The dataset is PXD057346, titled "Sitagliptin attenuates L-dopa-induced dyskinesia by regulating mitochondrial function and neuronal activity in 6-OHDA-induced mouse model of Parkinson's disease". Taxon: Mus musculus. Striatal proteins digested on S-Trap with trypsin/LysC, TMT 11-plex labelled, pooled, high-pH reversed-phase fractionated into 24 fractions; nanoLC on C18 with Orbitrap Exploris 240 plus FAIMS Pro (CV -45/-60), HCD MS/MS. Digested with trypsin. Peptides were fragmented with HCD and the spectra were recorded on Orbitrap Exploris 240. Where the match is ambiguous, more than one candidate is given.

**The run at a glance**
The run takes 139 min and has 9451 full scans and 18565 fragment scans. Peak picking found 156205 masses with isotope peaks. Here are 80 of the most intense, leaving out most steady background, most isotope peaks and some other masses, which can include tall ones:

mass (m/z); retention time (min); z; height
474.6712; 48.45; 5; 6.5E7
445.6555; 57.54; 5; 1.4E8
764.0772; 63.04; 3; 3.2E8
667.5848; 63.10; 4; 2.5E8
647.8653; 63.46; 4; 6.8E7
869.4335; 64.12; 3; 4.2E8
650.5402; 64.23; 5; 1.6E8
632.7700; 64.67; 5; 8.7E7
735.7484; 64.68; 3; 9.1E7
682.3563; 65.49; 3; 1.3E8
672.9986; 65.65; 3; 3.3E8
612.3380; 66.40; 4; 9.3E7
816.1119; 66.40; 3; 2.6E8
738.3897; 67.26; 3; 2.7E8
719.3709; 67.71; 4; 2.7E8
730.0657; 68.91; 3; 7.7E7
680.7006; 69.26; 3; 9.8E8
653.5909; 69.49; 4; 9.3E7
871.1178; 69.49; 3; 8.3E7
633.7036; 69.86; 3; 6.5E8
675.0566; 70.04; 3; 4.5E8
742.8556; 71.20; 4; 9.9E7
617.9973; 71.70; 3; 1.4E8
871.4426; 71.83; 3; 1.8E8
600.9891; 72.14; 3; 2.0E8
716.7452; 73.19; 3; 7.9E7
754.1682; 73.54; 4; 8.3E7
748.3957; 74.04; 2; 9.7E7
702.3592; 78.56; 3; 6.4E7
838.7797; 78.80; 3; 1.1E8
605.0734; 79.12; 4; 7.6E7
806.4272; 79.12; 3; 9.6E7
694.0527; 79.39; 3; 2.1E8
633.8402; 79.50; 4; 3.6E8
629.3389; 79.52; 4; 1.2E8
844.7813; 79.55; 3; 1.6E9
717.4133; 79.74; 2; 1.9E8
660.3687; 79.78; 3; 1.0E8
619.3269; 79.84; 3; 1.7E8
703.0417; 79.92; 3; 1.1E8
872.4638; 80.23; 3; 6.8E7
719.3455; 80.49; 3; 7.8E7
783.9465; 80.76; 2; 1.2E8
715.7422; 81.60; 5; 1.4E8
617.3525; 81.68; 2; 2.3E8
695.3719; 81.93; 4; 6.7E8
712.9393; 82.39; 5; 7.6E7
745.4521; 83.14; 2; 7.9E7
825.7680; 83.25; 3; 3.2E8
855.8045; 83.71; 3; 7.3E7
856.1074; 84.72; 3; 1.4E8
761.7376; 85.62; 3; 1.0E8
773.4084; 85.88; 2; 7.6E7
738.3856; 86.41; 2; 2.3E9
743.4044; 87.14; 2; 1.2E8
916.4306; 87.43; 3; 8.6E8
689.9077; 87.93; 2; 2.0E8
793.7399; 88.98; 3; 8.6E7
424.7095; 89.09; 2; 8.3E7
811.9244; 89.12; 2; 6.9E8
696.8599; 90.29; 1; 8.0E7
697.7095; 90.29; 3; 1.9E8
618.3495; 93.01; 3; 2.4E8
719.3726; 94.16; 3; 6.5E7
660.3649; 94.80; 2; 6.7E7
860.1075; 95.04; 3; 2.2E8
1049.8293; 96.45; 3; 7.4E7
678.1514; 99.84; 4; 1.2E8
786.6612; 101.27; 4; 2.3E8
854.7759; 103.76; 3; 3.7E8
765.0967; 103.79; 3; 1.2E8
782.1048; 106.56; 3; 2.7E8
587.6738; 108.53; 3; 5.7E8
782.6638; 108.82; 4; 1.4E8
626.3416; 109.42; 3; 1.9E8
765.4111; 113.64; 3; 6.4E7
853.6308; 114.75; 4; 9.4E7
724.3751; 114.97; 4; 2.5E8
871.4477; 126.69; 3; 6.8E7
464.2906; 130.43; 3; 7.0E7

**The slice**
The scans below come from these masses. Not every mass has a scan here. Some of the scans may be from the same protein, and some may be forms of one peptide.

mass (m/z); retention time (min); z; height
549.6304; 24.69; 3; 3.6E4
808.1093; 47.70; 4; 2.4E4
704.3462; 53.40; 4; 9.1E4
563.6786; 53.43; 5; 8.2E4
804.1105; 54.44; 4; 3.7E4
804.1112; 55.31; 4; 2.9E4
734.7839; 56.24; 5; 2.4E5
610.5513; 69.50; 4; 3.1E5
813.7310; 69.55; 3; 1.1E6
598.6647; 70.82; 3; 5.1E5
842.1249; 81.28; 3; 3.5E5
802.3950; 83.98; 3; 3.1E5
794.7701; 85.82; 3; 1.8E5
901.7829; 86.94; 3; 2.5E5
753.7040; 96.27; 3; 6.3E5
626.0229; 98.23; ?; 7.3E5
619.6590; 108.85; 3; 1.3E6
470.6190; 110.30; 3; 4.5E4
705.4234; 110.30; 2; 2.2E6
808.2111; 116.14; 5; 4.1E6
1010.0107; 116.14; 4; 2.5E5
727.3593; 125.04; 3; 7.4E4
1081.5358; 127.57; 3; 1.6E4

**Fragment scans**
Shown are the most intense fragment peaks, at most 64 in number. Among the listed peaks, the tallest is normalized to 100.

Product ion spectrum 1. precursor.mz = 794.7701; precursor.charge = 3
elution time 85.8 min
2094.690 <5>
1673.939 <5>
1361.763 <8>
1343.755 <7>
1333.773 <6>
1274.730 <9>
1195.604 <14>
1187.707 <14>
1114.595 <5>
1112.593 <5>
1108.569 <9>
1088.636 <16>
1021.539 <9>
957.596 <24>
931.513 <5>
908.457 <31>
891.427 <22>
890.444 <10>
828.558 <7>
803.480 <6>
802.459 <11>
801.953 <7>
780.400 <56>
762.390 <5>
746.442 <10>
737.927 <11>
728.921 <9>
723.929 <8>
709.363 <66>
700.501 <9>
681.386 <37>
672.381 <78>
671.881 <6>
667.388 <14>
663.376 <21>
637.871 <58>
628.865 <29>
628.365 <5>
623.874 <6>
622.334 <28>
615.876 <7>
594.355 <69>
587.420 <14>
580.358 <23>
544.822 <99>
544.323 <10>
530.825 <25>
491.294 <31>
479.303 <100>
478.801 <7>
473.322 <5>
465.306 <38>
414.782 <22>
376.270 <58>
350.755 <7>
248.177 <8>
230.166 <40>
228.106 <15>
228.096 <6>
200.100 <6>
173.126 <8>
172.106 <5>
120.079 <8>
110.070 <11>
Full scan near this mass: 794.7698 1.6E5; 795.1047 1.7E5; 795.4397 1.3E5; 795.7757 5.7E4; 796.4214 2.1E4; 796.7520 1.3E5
Peak assignments: {"376.27": "y1", "491.29": "y2", "622.33": "y3", "709.36": "y4", "780.40": "y5", "908.46": "y6", "1021.54": "y7", "1108.57": "y8", "1195.60": "y9", "587.42": "b1", "700.50": "b2", "350.76": "b2++", "828.56": "b3", "414.78": "b3++", "957.60": "b4", "479.30": "b4++", "1088.64": "b5", "544.82": "b5++", "1187.71": "b6", "594.36": "b6++", "1274.73": "b7", "637.87": "b7++", "1361.76": "b8", "681.39": "b8++", "737.93": "b9++", "801.95": "b10++", "1673.94": "b11", "762.39": "y5-H2O", "890.44": "y6-H2O", "891.43": "y6-NH3", "628.87": "b7-H2O++", "1343.76": "b8-H2O", "672.38": "b8-H2O++", "728.92": "b9-H2O++", "1333.77": "a8", "172.11": "int QA-CO", "200.10": "int QA", "230.17": "tag ion", "802.46": "b10++ iso1"}
Candidate: [TMT6plex]-K[TMT6plex]LQEMVSSIQASMDK[TMT6plex] [0.99]
Protein: Deubiquitinating protein VCPIP1 (Vcpip1, Q8CDG3)

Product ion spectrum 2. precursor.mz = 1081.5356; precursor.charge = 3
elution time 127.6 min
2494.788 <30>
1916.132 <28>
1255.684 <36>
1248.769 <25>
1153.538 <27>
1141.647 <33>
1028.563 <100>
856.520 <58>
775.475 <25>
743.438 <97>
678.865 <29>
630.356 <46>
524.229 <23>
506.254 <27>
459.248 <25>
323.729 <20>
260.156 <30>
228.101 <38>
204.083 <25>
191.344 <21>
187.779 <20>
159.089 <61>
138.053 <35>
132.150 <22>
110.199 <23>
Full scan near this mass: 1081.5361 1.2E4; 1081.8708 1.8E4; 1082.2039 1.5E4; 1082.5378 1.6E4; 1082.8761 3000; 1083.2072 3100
Peak assignments: {"260.16": "y2", "1153.54": "y10", "630.36": "b4", "743.44": "b5", "856.52": "b6", "1028.56": "b8", "1141.65": "b9", "1255.68": "b10", "506.25": "int PPPVD", "524.23": "int PPVDD", "159.09": "Imm-W"}
Candidate: [TMT6plex]-EALSIIGDINTTTVSTPM[Oxidation]PPPVDDSWLQ [0.85]
Protein: Dynamin-1 (Dnm1, P39053)

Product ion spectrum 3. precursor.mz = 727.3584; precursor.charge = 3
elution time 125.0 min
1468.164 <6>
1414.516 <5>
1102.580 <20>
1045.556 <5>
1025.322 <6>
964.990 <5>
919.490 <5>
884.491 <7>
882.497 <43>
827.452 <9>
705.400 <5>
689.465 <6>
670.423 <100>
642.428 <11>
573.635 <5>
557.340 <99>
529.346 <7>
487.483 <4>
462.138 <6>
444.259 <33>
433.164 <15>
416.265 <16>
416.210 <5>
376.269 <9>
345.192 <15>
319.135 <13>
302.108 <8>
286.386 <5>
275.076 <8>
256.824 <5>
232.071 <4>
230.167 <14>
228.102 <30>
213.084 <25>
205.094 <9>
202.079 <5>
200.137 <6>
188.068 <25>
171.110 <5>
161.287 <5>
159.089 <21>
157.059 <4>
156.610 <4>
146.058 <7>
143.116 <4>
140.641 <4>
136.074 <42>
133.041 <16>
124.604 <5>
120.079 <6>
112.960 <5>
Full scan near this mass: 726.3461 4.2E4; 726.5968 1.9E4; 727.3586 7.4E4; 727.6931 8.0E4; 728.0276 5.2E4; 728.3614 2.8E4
Peak assignments: {"205.09": "y1", "319.14": "y2", "345.19": "b1", "444.26": "b2", "557.34": "b3", "670.42": "b4", "882.50": "b6", "1045.56": "b7", "1102.58": "b8", "302.11": "y2-NH3", "462.14": "y3-NH3", "416.27": "a2", "529.35": "a3", "642.43": "a4", "143.12": "int GL-CO", "171.11": "int GL", "202.08": "int SN", "213.08": "int PD", "232.07": "int AC[Carbamidomethyl]", "275.08": "int C[Carbamidomethyl]N", "416.21": "int SNLT", "433.16": "int PDYG", "133.04": "Imm-C(cam)", "136.07": "Imm-Y", "159.09": "Imm-W", "230.17": "tag ion"}
Candidate: [TMT6plex]-DVLLPDYGLSNLTAC[Carbamidomethyl]NW [0.99]
Protein: Deubiquitinating protein VCPIP1 (Vcpip1, Q8CDG3)

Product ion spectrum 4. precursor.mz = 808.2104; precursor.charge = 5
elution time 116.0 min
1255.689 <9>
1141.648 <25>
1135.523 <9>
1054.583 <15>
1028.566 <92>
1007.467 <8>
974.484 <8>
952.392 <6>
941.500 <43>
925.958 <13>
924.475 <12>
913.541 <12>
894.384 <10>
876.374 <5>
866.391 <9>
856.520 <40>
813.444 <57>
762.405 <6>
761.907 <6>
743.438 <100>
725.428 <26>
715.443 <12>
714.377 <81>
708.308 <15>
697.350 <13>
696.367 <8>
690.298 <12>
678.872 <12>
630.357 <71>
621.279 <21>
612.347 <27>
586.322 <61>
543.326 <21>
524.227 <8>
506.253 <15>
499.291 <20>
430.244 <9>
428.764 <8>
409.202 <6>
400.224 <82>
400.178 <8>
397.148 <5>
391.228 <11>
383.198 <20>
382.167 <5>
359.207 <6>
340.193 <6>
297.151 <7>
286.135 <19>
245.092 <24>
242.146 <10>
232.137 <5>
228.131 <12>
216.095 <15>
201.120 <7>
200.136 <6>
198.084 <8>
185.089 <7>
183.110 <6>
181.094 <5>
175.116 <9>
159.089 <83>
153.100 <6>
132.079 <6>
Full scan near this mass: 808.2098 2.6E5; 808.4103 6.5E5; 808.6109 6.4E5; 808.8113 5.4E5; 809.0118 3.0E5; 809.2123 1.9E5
Compared with scan 2, this peptide measures about 794.43 Da heavier. Shared peaks include that scan's b4, b5, b6, b8, b9 and b10. Shifted by that mass: that scan's y2 to 1054.58 (y10 here).
Peak assignments: {"175.12": "y1", "232.14": "y2", "400.22": "y4", "499.29": "y5", "586.32": "y6", "714.38": "y7", "813.44": "y8", "941.50": "y9", "1054.58": "y10", "925.96": "y17++", "974.48": "y18++", "359.21": "b1", "430.24": "b2", "543.33": "b3", "630.36": "b4", "743.44": "b5", "856.52": "b6", "913.54": "b7", "1028.57": "b8", "1141.65": "b9", "1255.69": "b10", "383.20": "y4-NH3", "696.37": "y7-H2O", "697.35": "y7-NH3", "924.48": "y9-NH3", "612.35": "b4-H2O", "725.43": "b5-H2O", "715.44": "a5", "183.11": "int LS-H2O", "198.08": "int NT-H2O", "200.14": "int IN-CO", "201.12": "int LS", "216.10": "int NT", "228.13": "int IN", "242.15": "int LQ", "245.09": "int PM[Oxidation]", "286.14": "int IGD", "391.23": "int PPPV", "400.18": "int GDIN", "409.20": "int PPVD", "506.25": "int PPPVD", "524.23": "int PPVDD", "621.28": "int PPPVDD", "159.09": "Imm-W"}
Candidate: [TMT6plex]-EALSIIGDINTTTVSTPM[Oxidation]PPPVDDSWLQVQSVPAGR [0.99]
Protein: Dynamin-1 (Dnm1, P39053)

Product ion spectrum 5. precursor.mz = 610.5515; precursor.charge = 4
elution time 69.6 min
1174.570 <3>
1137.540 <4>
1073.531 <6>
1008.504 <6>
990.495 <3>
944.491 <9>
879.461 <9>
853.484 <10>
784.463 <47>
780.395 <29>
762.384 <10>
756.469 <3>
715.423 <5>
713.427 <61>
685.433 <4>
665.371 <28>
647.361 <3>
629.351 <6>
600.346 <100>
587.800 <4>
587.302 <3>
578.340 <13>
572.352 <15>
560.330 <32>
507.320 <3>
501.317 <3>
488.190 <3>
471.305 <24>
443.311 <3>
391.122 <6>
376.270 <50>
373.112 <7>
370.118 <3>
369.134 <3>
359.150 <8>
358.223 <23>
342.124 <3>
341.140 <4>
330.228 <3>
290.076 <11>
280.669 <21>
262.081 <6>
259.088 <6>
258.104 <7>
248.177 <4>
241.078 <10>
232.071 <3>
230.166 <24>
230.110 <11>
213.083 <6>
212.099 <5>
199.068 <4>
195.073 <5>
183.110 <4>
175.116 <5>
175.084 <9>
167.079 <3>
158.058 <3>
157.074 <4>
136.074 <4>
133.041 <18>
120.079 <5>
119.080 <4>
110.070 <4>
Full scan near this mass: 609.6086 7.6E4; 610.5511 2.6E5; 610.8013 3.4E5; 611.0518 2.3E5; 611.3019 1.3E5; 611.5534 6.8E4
Peak assignments: {"376.27": "y1", "578.34": "y2", "665.37": "y3", "780.40": "y4", "879.46": "y5", "1008.50": "y6", "1137.54": "y7", "358.22": "b1", "471.31": "b2", "600.35": "b3", "713.43": "b4", "784.46": "b5", "944.49": "b6", "1073.53": "b7", "1174.57": "b8", "560.33": "y2-H2O", "647.36": "y3-H2O", "762.38": "y4-H2O", "990.50": "y6-H2O", "330.23": "a1", "443.31": "a2", "572.35": "a3", "685.43": "a4", "756.47": "a5", "212.10": "int TQ-H2O", "230.11": "int TQ", "232.07": "int AC[Carbamidomethyl]", "241.08": "int EE-H2O", "258.10": "int QE", "259.09": "int EE", "262.08": "int C[Carbamidomethyl]E-CO", "290.08": "int C[Carbamidomethyl]E", "341.14": "int ETQ-H2O", "359.15": "int ETQ", "373.11": "int C[Carbamidomethyl]ET-H2O", "391.12": "int C[Carbamidomethyl]ET", "488.19": "int ETQE", "133.04": "Imm-C(cam)", "230.17": "tag ion"}
Candidate: [TMT6plex]-QLELAC[Carbamidomethyl]ETQEEVDSW[Oxidation]K[TMT6plex] [0.90]
Protein: Dynamin-1 (Dnm1, P39053)

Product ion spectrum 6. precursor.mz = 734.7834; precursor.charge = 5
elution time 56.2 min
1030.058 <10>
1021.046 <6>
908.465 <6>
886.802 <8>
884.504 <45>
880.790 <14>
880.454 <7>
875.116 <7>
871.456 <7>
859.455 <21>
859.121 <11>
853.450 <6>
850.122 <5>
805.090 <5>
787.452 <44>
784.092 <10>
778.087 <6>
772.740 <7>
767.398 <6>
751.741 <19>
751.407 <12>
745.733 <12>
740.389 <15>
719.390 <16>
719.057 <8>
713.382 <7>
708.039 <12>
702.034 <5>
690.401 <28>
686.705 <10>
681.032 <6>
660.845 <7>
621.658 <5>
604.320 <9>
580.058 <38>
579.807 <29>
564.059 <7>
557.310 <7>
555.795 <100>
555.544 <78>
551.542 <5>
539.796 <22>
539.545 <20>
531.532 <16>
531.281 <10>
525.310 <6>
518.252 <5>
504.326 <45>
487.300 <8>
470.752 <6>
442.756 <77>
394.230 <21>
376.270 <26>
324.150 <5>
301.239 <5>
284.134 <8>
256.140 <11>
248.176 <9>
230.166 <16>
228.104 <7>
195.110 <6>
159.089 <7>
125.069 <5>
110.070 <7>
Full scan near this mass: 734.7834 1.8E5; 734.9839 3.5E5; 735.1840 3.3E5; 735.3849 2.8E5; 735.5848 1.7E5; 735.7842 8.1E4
Peak assignments: {"376.27": "y1", "504.33": "y2", "690.40": "y3", "787.45": "y4", "394.23": "y4++", "884.50": "y5", "442.76": "y5++", "557.31": "b8++", "708.04": "b17+++", "740.39": "b18+++", "772.74": "b19+++", "805.09": "b20+++", "880.45": "b22+++", "487.30": "y2-NH3", "301.24": "a1", "324.15": "int EPP", "518.25": "int PPPPE", "159.09": "Imm-W", "230.17": "tag ion", "880.79": "b22+++ iso1"}
Candidate: [TMT6plex]-VLM[Oxidation]GRVPDRGGRPNEIEPPPPEM[Oxidation]PPWQK[TMT6plex] [0.90]
Protein: Protein FAM98A (Fam98a, Q3TJZ6) (or a close relative)

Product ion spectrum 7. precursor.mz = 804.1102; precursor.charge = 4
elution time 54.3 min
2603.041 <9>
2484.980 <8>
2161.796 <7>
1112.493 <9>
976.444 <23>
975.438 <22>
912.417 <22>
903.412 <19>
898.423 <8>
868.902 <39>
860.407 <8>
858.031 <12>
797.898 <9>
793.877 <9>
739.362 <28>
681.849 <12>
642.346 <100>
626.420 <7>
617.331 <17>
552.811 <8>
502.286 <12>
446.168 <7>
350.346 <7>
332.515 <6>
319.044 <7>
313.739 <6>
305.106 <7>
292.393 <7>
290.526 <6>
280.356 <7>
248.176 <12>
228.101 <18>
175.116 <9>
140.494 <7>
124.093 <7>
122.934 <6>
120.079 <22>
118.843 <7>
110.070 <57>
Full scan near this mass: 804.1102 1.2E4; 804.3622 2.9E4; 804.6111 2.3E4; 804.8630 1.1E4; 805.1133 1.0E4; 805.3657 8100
Peak assignments: {"175.12": "y1", "642.35": "y5", "975.44": "y8", "1112.49": "y9", "502.29": "b5++", "552.81": "b6++", "617.33": "b7++", "681.85": "b8++", "739.36": "b9++", "868.90": "b12++", "912.42": "b13++", "858.03": "b19+++", "903.41": "b13-H2O++", "110.07": "Imm-H", "120.08": "Imm-F", "976.44": "y8 iso1"}
Candidate: [TMT6plex]-EK[TMT6plex]ASETEEN[Deamidated]GSDSFMHSMDPQLER [0.90]
Protein: Dynamin-1 (Dnm1, P39053)

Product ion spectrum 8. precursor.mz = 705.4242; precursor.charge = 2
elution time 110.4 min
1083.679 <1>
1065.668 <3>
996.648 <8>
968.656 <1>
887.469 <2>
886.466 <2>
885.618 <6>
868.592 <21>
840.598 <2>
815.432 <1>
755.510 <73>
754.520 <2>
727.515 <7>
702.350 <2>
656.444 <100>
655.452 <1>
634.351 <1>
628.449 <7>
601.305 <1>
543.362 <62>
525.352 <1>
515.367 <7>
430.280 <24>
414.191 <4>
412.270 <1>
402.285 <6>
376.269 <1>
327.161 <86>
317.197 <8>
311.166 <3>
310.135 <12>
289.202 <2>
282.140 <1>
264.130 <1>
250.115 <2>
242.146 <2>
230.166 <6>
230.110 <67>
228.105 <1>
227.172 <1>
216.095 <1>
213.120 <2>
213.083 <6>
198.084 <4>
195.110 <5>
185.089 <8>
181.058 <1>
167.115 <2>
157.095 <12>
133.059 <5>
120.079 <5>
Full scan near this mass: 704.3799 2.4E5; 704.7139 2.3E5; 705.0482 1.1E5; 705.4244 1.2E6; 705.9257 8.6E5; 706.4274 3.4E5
Peak assignments: {"133.06": "y1", "230.11": "y2", "327.16": "y3", "414.19": "y4", "317.20": "b1", "430.28": "b2", "543.36": "b3", "656.44": "b4", "755.51": "b5", "868.59": "b6", "996.65": "b7", "1083.68": "b8", "213.08": "y2-NH3", "310.14": "y3-NH3", "412.27": "b2-H2O", "525.35": "b3-H2O", "1065.67": "b8-H2O", "289.20": "a1", "402.29": "a2", "515.37": "a3", "628.45": "a4", "727.52": "a5", "840.60": "a6", "968.66": "a7", "157.10": "int SP-CO", "167.12": "int PP-CO", "185.09": "int SP", "195.11": "int PP", "198.08": "int QS-H2O", "216.10": "int QS", "227.17": "int LL", "242.15": "int LQ", "264.13": "int SPP-H2O", "282.14": "int SPP", "230.17": "tag ion"}
Candidate: [TMT6plex]-SLLLVLQSPPN [0.99]
Protein: Alpha-mannosidase 2C1 (Man2c1, Q91W89)
Another precursor seems to contribute: [TMT6plex]-QGADTLAFMSLLEEK[TMT6plex] (3+, m/z 704.38): y1 376.27, b4 601.31, y3 634.35, b5 702.35, b6 815.43, b7 886.47

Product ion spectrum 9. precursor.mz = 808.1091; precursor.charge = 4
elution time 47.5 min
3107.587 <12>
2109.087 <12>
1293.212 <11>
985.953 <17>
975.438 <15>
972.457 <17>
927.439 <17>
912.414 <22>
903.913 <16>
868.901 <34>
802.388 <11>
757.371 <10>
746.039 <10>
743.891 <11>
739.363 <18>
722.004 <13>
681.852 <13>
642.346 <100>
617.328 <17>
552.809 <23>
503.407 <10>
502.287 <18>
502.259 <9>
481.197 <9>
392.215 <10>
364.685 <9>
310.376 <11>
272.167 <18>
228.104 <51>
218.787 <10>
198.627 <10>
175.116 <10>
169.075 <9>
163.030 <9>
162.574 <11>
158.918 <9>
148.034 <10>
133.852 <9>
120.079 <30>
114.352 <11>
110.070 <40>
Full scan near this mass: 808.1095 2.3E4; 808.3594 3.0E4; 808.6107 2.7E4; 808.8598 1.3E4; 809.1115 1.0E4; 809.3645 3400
Compared with scan 7, this peptide measures about 16.00 Da heavier. Shared peaks include that scan's b7++, b8++, b9++, b12++, b13++, y1, y5 and y8.
Peak assignments: {"175.12": "y1", "642.35": "y5", "757.37": "y6", "975.44": "y8", "502.29": "b5++", "552.81": "b6++", "617.33": "b7++", "681.85": "b8++", "739.36": "b9++", "868.90": "b12++", "912.41": "b13++", "985.95": "b14++", "802.39": "b11-H2O++", "903.91": "b13-NH3++", "110.07": "Imm-H", "120.08": "Imm-F"}
Candidate: [TMT6plex]-EK[TMT6plex]ASETEEN[Deamidated]GSDSFM[Oxidation]HSMDPQLER [0.95]
Protein: Dynamin-1 (Dnm1, P39053)

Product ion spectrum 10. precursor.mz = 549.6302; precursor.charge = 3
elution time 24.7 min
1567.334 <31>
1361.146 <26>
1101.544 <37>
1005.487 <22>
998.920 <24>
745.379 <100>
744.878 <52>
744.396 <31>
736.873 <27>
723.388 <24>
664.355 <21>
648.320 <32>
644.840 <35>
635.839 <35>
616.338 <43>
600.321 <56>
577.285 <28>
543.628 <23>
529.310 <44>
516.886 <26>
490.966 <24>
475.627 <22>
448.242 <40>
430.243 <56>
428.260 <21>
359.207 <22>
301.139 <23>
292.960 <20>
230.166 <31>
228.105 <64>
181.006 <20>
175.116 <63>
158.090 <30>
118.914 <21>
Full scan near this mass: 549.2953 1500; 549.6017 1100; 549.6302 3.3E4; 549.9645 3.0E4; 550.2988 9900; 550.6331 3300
Peak assignments: {"175.12": "y1", "448.24": "y4", "577.29": "y5", "648.32": "y6", "644.84": "y12++", "359.21": "b1", "430.24": "b2", "529.31": "b3", "616.34": "b4", "744.40": "b5", "600.32": "b9++", "635.84": "b10++", "158.09": "y1-NH3", "1101.54": "y10-NH3", "543.63": "parent-H2O+++", "230.17": "tag ion"}
Candidate: [TMT6plex]-EAVSQVRAEATTR [0.99]
Protein: Deubiquitinating protein VCPIP1 (Vcpip1, Q8CDG3)

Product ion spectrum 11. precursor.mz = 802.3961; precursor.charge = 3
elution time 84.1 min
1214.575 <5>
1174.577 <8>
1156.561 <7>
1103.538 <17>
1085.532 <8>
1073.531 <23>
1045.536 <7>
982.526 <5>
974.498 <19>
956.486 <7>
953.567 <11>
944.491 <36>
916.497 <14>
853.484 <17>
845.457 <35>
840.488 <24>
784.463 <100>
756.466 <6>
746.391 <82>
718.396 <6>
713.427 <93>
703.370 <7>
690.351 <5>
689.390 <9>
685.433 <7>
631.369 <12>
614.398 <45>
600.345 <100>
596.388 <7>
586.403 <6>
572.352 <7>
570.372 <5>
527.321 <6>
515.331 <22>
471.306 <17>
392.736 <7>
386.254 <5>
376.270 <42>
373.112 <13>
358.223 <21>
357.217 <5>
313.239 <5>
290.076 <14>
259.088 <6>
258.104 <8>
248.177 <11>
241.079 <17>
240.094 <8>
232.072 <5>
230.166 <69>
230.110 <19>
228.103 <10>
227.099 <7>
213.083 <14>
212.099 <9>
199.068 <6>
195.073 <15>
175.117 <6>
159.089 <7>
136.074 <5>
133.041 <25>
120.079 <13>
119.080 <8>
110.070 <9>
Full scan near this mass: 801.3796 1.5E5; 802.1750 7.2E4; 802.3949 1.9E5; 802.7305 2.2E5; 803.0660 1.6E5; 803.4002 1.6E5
Relative to scan 5, this peptide measures about 34.01 Da lighter. Recurring here: that scan's b2, b3, b4, b5, b6, b7, b8 and y1. Shifted by that mass: scan 5's y3 to 631.37, y4 to 746.39, y5 to 845.46, y6 to 974.50, y7 to 1103.54.
Peak assignments: {"376.27": "y1", "631.37": "y3", "746.39": "y4", "845.46": "y5", "974.50": "y6", "1103.54": "y7", "358.22": "b1", "471.31": "b2", "600.35": "b3", "713.43": "b4", "784.46": "b5", "944.49": "b6", "1073.53": "b7", "1174.58": "b8", "956.49": "y6-H2O", "1085.53": "y7-H2O", "1214.58": "y8-NH3", "1156.56": "b8-H2O", "572.35": "a3", "685.43": "a4", "756.47": "a5", "916.50": "a6", "1045.54": "a7", "212.10": "int TQ-H2O", "230.11": "int TQ", "232.07": "int AC[Carbamidomethyl]", "240.09": "int QE-H2O", "241.08": "int EE-H2O", "258.10": "int QE", "259.09": "int EE", "290.08": "int C[Carbamidomethyl]E", "133.04": "Imm-C(cam)", "159.09": "Imm-W", "230.17": "tag ion"}
Candidate: [TMT6plex]-QLELAC[Carbamidomethyl]ETQEEVDS[Dehydrated]WK[TMT6plex] [0.80] / [TMT6plex]-QLELAC[Carbamidomethyl]ETQEEVD[Dehydrated]SWK[TMT6plex] [0.10]
Protein: Dynamin-1 (Dnm1, P39053)

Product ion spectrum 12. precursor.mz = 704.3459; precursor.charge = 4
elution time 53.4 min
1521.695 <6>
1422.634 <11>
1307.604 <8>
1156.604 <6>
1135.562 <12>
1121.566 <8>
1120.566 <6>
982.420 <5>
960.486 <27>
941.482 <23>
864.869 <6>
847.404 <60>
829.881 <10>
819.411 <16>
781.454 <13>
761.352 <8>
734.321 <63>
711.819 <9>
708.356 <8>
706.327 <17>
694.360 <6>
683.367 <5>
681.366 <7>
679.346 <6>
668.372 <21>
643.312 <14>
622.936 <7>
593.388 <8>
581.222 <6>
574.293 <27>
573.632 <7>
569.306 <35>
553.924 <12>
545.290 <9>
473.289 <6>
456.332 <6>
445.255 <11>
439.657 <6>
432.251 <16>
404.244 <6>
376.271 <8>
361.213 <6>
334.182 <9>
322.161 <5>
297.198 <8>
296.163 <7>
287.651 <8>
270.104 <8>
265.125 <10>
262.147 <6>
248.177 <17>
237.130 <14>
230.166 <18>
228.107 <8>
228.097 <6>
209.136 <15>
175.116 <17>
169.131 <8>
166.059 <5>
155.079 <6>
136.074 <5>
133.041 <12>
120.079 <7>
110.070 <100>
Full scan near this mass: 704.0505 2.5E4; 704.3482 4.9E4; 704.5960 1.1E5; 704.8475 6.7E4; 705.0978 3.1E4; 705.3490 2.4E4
Peak assignments: {"175.12": "y1", "262.15": "y2", "361.21": "y3", "432.25": "y4", "569.31": "y5", "668.37": "y6", "781.45": "y7", "941.48": "y8", "1135.56": "y10", "1307.60": "y12", "1422.63": "y13", "711.82": "y13++", "1521.70": "y14", "761.35": "y14++", "829.88": "y15++", "445.26": "b2", "574.29": "b3", "734.32": "b4", "847.40": "b5", "960.49": "b6", "1156.60": "b8", "706.33": "a4", "819.41": "a5", "209.14": "int VH-CO", "237.13": "int VH", "334.18": "int PVH", "110.07": "Imm-H", "133.04": "Imm-C(cam)", "230.17": "tag ion"}
Candidate: [TMT6plex]-SQEC[Carbamidomethyl]LIPVHVDGDGHC[Carbamidomethyl]LVHAVSR [0.99]
Protein: Deubiquitinating protein VCPIP1 (Vcpip1, Q8CDG3)

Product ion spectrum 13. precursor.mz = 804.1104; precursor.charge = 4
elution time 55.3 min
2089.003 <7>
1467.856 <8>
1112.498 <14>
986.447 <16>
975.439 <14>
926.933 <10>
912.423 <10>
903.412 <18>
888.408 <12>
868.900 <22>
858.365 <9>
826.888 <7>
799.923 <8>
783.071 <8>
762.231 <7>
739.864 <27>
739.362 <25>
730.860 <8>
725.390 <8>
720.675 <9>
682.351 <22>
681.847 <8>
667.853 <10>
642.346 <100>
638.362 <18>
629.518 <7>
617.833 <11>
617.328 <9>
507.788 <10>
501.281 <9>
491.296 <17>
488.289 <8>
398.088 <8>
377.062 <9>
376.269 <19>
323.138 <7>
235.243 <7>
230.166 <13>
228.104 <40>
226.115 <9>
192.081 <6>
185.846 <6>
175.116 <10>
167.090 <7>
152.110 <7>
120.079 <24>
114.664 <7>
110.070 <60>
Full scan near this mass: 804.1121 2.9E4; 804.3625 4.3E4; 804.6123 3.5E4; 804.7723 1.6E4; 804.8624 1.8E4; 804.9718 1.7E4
The same precursor as scan 7. The peaks in common include scan 7's b8++, b9++, b12++, b13++, y1, y5, y8 and y9.
Peak assignments: {"175.12": "y1", "642.35": "y5", "888.41": "y7", "975.44": "y8", "1112.50": "y9", "617.33": "b7++", "681.85": "b8++", "739.36": "b9++", "868.90": "b12++", "912.42": "b13++", "903.41": "b13-H2O++", "226.12": "int PQ", "110.07": "Imm-H", "120.08": "Imm-F", "230.17": "tag ion", "617.83": "b7++ iso1", "739.86": "b9++ iso1"}
Candidate: [TMT6plex]-EK[TMT6plex]ASETEEN[Deamidated]GSDSFMHSMDPQLER [0.85]
Protein: Dynamin-1 (Dnm1, P39053)

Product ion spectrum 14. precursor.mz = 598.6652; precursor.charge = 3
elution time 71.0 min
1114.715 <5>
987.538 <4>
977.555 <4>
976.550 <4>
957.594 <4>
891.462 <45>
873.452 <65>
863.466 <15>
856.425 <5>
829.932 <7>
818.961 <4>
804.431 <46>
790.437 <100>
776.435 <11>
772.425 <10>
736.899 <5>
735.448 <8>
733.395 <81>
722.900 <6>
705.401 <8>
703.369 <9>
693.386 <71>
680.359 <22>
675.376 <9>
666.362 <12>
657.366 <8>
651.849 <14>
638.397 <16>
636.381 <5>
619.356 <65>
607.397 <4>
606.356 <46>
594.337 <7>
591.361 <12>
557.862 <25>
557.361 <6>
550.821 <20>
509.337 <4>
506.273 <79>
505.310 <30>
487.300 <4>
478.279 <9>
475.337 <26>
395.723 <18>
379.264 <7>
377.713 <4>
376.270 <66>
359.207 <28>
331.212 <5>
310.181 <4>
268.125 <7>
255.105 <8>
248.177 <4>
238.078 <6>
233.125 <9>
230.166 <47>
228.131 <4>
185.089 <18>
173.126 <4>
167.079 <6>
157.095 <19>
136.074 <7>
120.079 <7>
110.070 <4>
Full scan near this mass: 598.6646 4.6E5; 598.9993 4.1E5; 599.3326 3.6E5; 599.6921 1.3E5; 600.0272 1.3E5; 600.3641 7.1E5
Peak assignments: {"376.27": "y1", "505.31": "y2", "606.36": "y3", "693.39": "y4", "790.44": "y5", "395.72": "y5++", "359.21": "b1", "506.27": "b2", "619.36": "b3", "733.40": "b4", "804.43": "b5", "891.46": "b6", "487.30": "y2-H2O", "675.38": "y4-H2O", "772.43": "y5-H2O", "873.45": "b6-H2O", "331.21": "a1", "478.28": "a2", "591.36": "a3", "705.40": "a4", "776.44": "a5", "863.47": "a6", "157.10": "int PS-CO", "167.08": "int PS-H2O", "185.09": "int PS", "228.13": "int LN", "120.08": "Imm-F", "230.17": "tag ion"}
Candidate: [TMT6plex]-EFLNASLPSTEK[TMT6plex] [0.99]
Protein: Gamma-tubulin complex component 5 (Tubgcp5, Q8BKN5)

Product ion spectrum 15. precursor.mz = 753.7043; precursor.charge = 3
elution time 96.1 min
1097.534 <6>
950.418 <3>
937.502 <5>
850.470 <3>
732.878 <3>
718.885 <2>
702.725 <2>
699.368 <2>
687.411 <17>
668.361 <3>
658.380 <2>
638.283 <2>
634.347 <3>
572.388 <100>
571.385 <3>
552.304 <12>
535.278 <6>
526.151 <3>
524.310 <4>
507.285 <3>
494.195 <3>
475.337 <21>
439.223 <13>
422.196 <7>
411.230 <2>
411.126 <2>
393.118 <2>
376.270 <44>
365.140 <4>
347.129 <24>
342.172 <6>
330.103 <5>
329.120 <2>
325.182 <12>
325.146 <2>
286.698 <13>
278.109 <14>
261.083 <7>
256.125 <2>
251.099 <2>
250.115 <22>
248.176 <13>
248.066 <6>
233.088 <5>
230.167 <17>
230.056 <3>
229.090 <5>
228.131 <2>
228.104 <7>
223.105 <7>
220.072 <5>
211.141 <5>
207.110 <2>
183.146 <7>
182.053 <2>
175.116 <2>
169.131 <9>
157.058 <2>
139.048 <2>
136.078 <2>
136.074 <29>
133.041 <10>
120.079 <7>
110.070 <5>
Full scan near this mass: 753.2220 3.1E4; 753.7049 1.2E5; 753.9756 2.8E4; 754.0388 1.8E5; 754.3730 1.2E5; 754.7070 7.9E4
Peak assignments: {"376.27": "y1", "475.34": "y2", "572.39": "y3", "286.70": "y3++", "687.41": "y4", "850.47": "y5", "937.50": "y6", "1097.53": "y7", "278.11": "b2", "365.14": "b3", "950.42": "b8", "261.08": "b2-NH3", "347.13": "b3-H2O", "494.20": "b4-H2O", "250.12": "a2", "183.15": "int PL-CO", "211.14": "int PL", "220.07": "int C[Carbamidomethyl]S-CO", "223.11": "int YS-CO", "228.13": "int LN", "229.09": "int NN", "230.06": "int C[Carbamidomethyl]S-H2O", "233.09": "int YS-H2O", "248.07": "int C[Carbamidomethyl]S", "251.10": "int YS", "325.18": "int PLN", "342.17": "int LNN", "393.12": "int C[Carbamidomethyl]SY-H2O", "411.13": "int C[Carbamidomethyl]SY", "439.22": "int PLNN", "526.15": "int C[Carbamidomethyl]SYD", "552.30": "int PLNNL", "120.08": "Imm-F", "133.04": "Imm-C(cam)", "136.07": "Imm-Y", "230.17": "tag ion"}
Candidate: NYSFPLNNLVC[Carbamidomethyl]SYDPVK[TMT6plex] [0.99]
Protein: Deubiquitinating protein VCPIP1 (Vcpip1, Q8CDG3)

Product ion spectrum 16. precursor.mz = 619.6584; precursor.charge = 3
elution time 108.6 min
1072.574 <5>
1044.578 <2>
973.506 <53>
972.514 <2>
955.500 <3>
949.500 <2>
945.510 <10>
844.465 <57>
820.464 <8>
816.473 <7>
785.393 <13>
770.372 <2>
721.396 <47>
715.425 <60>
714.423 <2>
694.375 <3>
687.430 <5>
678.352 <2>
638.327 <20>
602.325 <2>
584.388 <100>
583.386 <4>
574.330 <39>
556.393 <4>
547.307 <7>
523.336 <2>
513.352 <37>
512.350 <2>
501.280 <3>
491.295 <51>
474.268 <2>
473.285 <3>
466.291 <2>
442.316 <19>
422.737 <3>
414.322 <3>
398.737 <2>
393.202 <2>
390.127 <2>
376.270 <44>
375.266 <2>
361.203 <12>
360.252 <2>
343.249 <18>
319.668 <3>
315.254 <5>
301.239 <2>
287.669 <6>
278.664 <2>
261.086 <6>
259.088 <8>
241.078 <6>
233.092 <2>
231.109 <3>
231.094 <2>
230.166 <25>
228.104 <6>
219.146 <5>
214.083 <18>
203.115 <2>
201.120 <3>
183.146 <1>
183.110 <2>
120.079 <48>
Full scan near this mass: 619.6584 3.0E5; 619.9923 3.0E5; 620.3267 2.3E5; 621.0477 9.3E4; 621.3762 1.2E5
Peak assignments: {"376.27": "y1", "491.30": "y2", "638.33": "y3", "319.67": "y3++", "785.39": "y4", "393.20": "y4++", "343.25": "b1", "442.32": "b2", "513.35": "b3", "584.39": "b4", "715.43": "b5", "844.47": "b6", "973.51": "b7", "1072.57": "b8", "473.29": "y2-H2O", "474.27": "y2-NH3", "574.33": "y3-CH4SO", "287.67": "y3-CH4SO++", "721.40": "y4-CH4SO", "361.20": "y4-CH4SO++", "820.46": "y5-CH4SO", "949.50": "y6-CH4SO", "955.50": "b7-H2O", "315.25": "a1", "414.32": "a2", "556.39": "a4", "687.43": "a5", "816.47": "a6", "945.51": "a7", "1044.58": "a8", "231.09": "int EE-CO", "233.09": "int ME-CO", "241.08": "int EE-H2O", "259.09": "int EE", "261.09": "int ME", "390.13": "int MEE", "120.08": "Imm-F", "230.17": "tag ion"}
Candidate: [TMT6plex]-LVAAMEEVFM[Oxidation]DK[TMT6plex] [0.99]
Protein: Deubiquitinating protein VCPIP1 (Vcpip1, Q8CDG3)

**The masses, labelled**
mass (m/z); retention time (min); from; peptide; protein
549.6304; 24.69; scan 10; [TMT6plex]-EAVSQVRAEATTR; Vcpip1
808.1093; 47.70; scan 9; [TMT6plex]-EK[TMT6plex]ASETEEN[Deamidated]GSDSFM[Oxidation]HSMDPQLER; Dnm1
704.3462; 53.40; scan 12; [TMT6plex]-SQEC[Carbamidomethyl]LIPVHVDGDGHC[Carbamidomethyl]LVHAVSR; Vcpip1
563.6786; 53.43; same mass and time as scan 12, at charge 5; [TMT6plex]-SQEC[Carbamidomethyl]LIPVHVDGDGHC[Carbamidomethyl]LVHAVSR; Vcpip1
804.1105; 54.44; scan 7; [TMT6plex]-EK[TMT6plex]ASETEEN[Deamidated]GSDSFMHSMDPQLER; Dnm1
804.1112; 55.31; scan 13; [TMT6plex]-EK[TMT6plex]ASETEEN[Deamidated]GSDSFMHSMDPQLER; Dnm1
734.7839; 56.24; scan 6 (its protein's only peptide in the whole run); [TMT6plex]-VLM[Oxidation]GRVPDRGGRPNEIEPPPPEM[Oxidation]PPWQK[TMT6plex]; Fam98a (or a close relative) (rests on one peptide)
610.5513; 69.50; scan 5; [TMT6plex]-QLELAC[Carbamidomethyl]ETQEEVDSW[Oxidation]K[TMT6plex]; Dnm1
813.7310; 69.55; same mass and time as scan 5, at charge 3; [TMT6plex]-QLELAC[Carbamidomethyl]ETQEEVDSW[Oxidation]K[TMT6plex]; Dnm1
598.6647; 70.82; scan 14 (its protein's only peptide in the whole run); [TMT6plex]-EFLNASLPSTEK[TMT6plex]; Tubgcp5 (rests on one peptide)
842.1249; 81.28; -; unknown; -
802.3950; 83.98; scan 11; [TMT6plex]-QLELAC[Carbamidomethyl]ETQEEVDS[Dehydrated]WK[TMT6plex] (site uncertain); Dnm1
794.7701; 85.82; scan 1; [TMT6plex]-K[TMT6plex]LQEMVSSIQASMDK[TMT6plex]; Vcpip1
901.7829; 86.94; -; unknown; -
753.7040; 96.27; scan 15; NYSFPLNNLVC[Carbamidomethyl]SYDPVK[TMT6plex]; Vcpip1
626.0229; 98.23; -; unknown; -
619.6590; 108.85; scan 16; [TMT6plex]-LVAAMEEVFM[Oxidation]DK[TMT6plex]; Vcpip1
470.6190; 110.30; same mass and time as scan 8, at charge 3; [TMT6plex]-SLLLVLQSPPN; Man2c1
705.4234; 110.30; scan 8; [TMT6plex]-SLLLVLQSPPN; Man2c1
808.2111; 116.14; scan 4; [TMT6plex]-EALSIIGDINTTTVSTPM[Oxidation]PPPVDDSWLQVQSVPAGR; Dnm1
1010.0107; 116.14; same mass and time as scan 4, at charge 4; [TMT6plex]-EALSIIGDINTTTVSTPM[Oxidation]PPPVDDSWLQVQSVPAGR; Dnm1
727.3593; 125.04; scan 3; [TMT6plex]-DVLLPDYGLSNLTAC[Carbamidomethyl]NW; Vcpip1
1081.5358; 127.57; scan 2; [TMT6plex]-EALSIIGDINTTTVSTPM[Oxidation]PPPVDDSWLQ; Dnm1

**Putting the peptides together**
- Scans 1, 3, 10, 12, 15 and 16: 6 peptides of Deubiquitinating protein VCPIP1 (Vcpip1, Q8CDG3). These scans cover residues 203-225, 412-423, 506-539, 980-992 and 1107-1121 of its 1220 residues.
- Scans 2, 4, 5, 7, 9, 11 and 13: 4 peptides of Dynamin-1 (Dnm1, P39053). These scans cover residues 602-617, 634-657 and 737-772 of its 867 residues.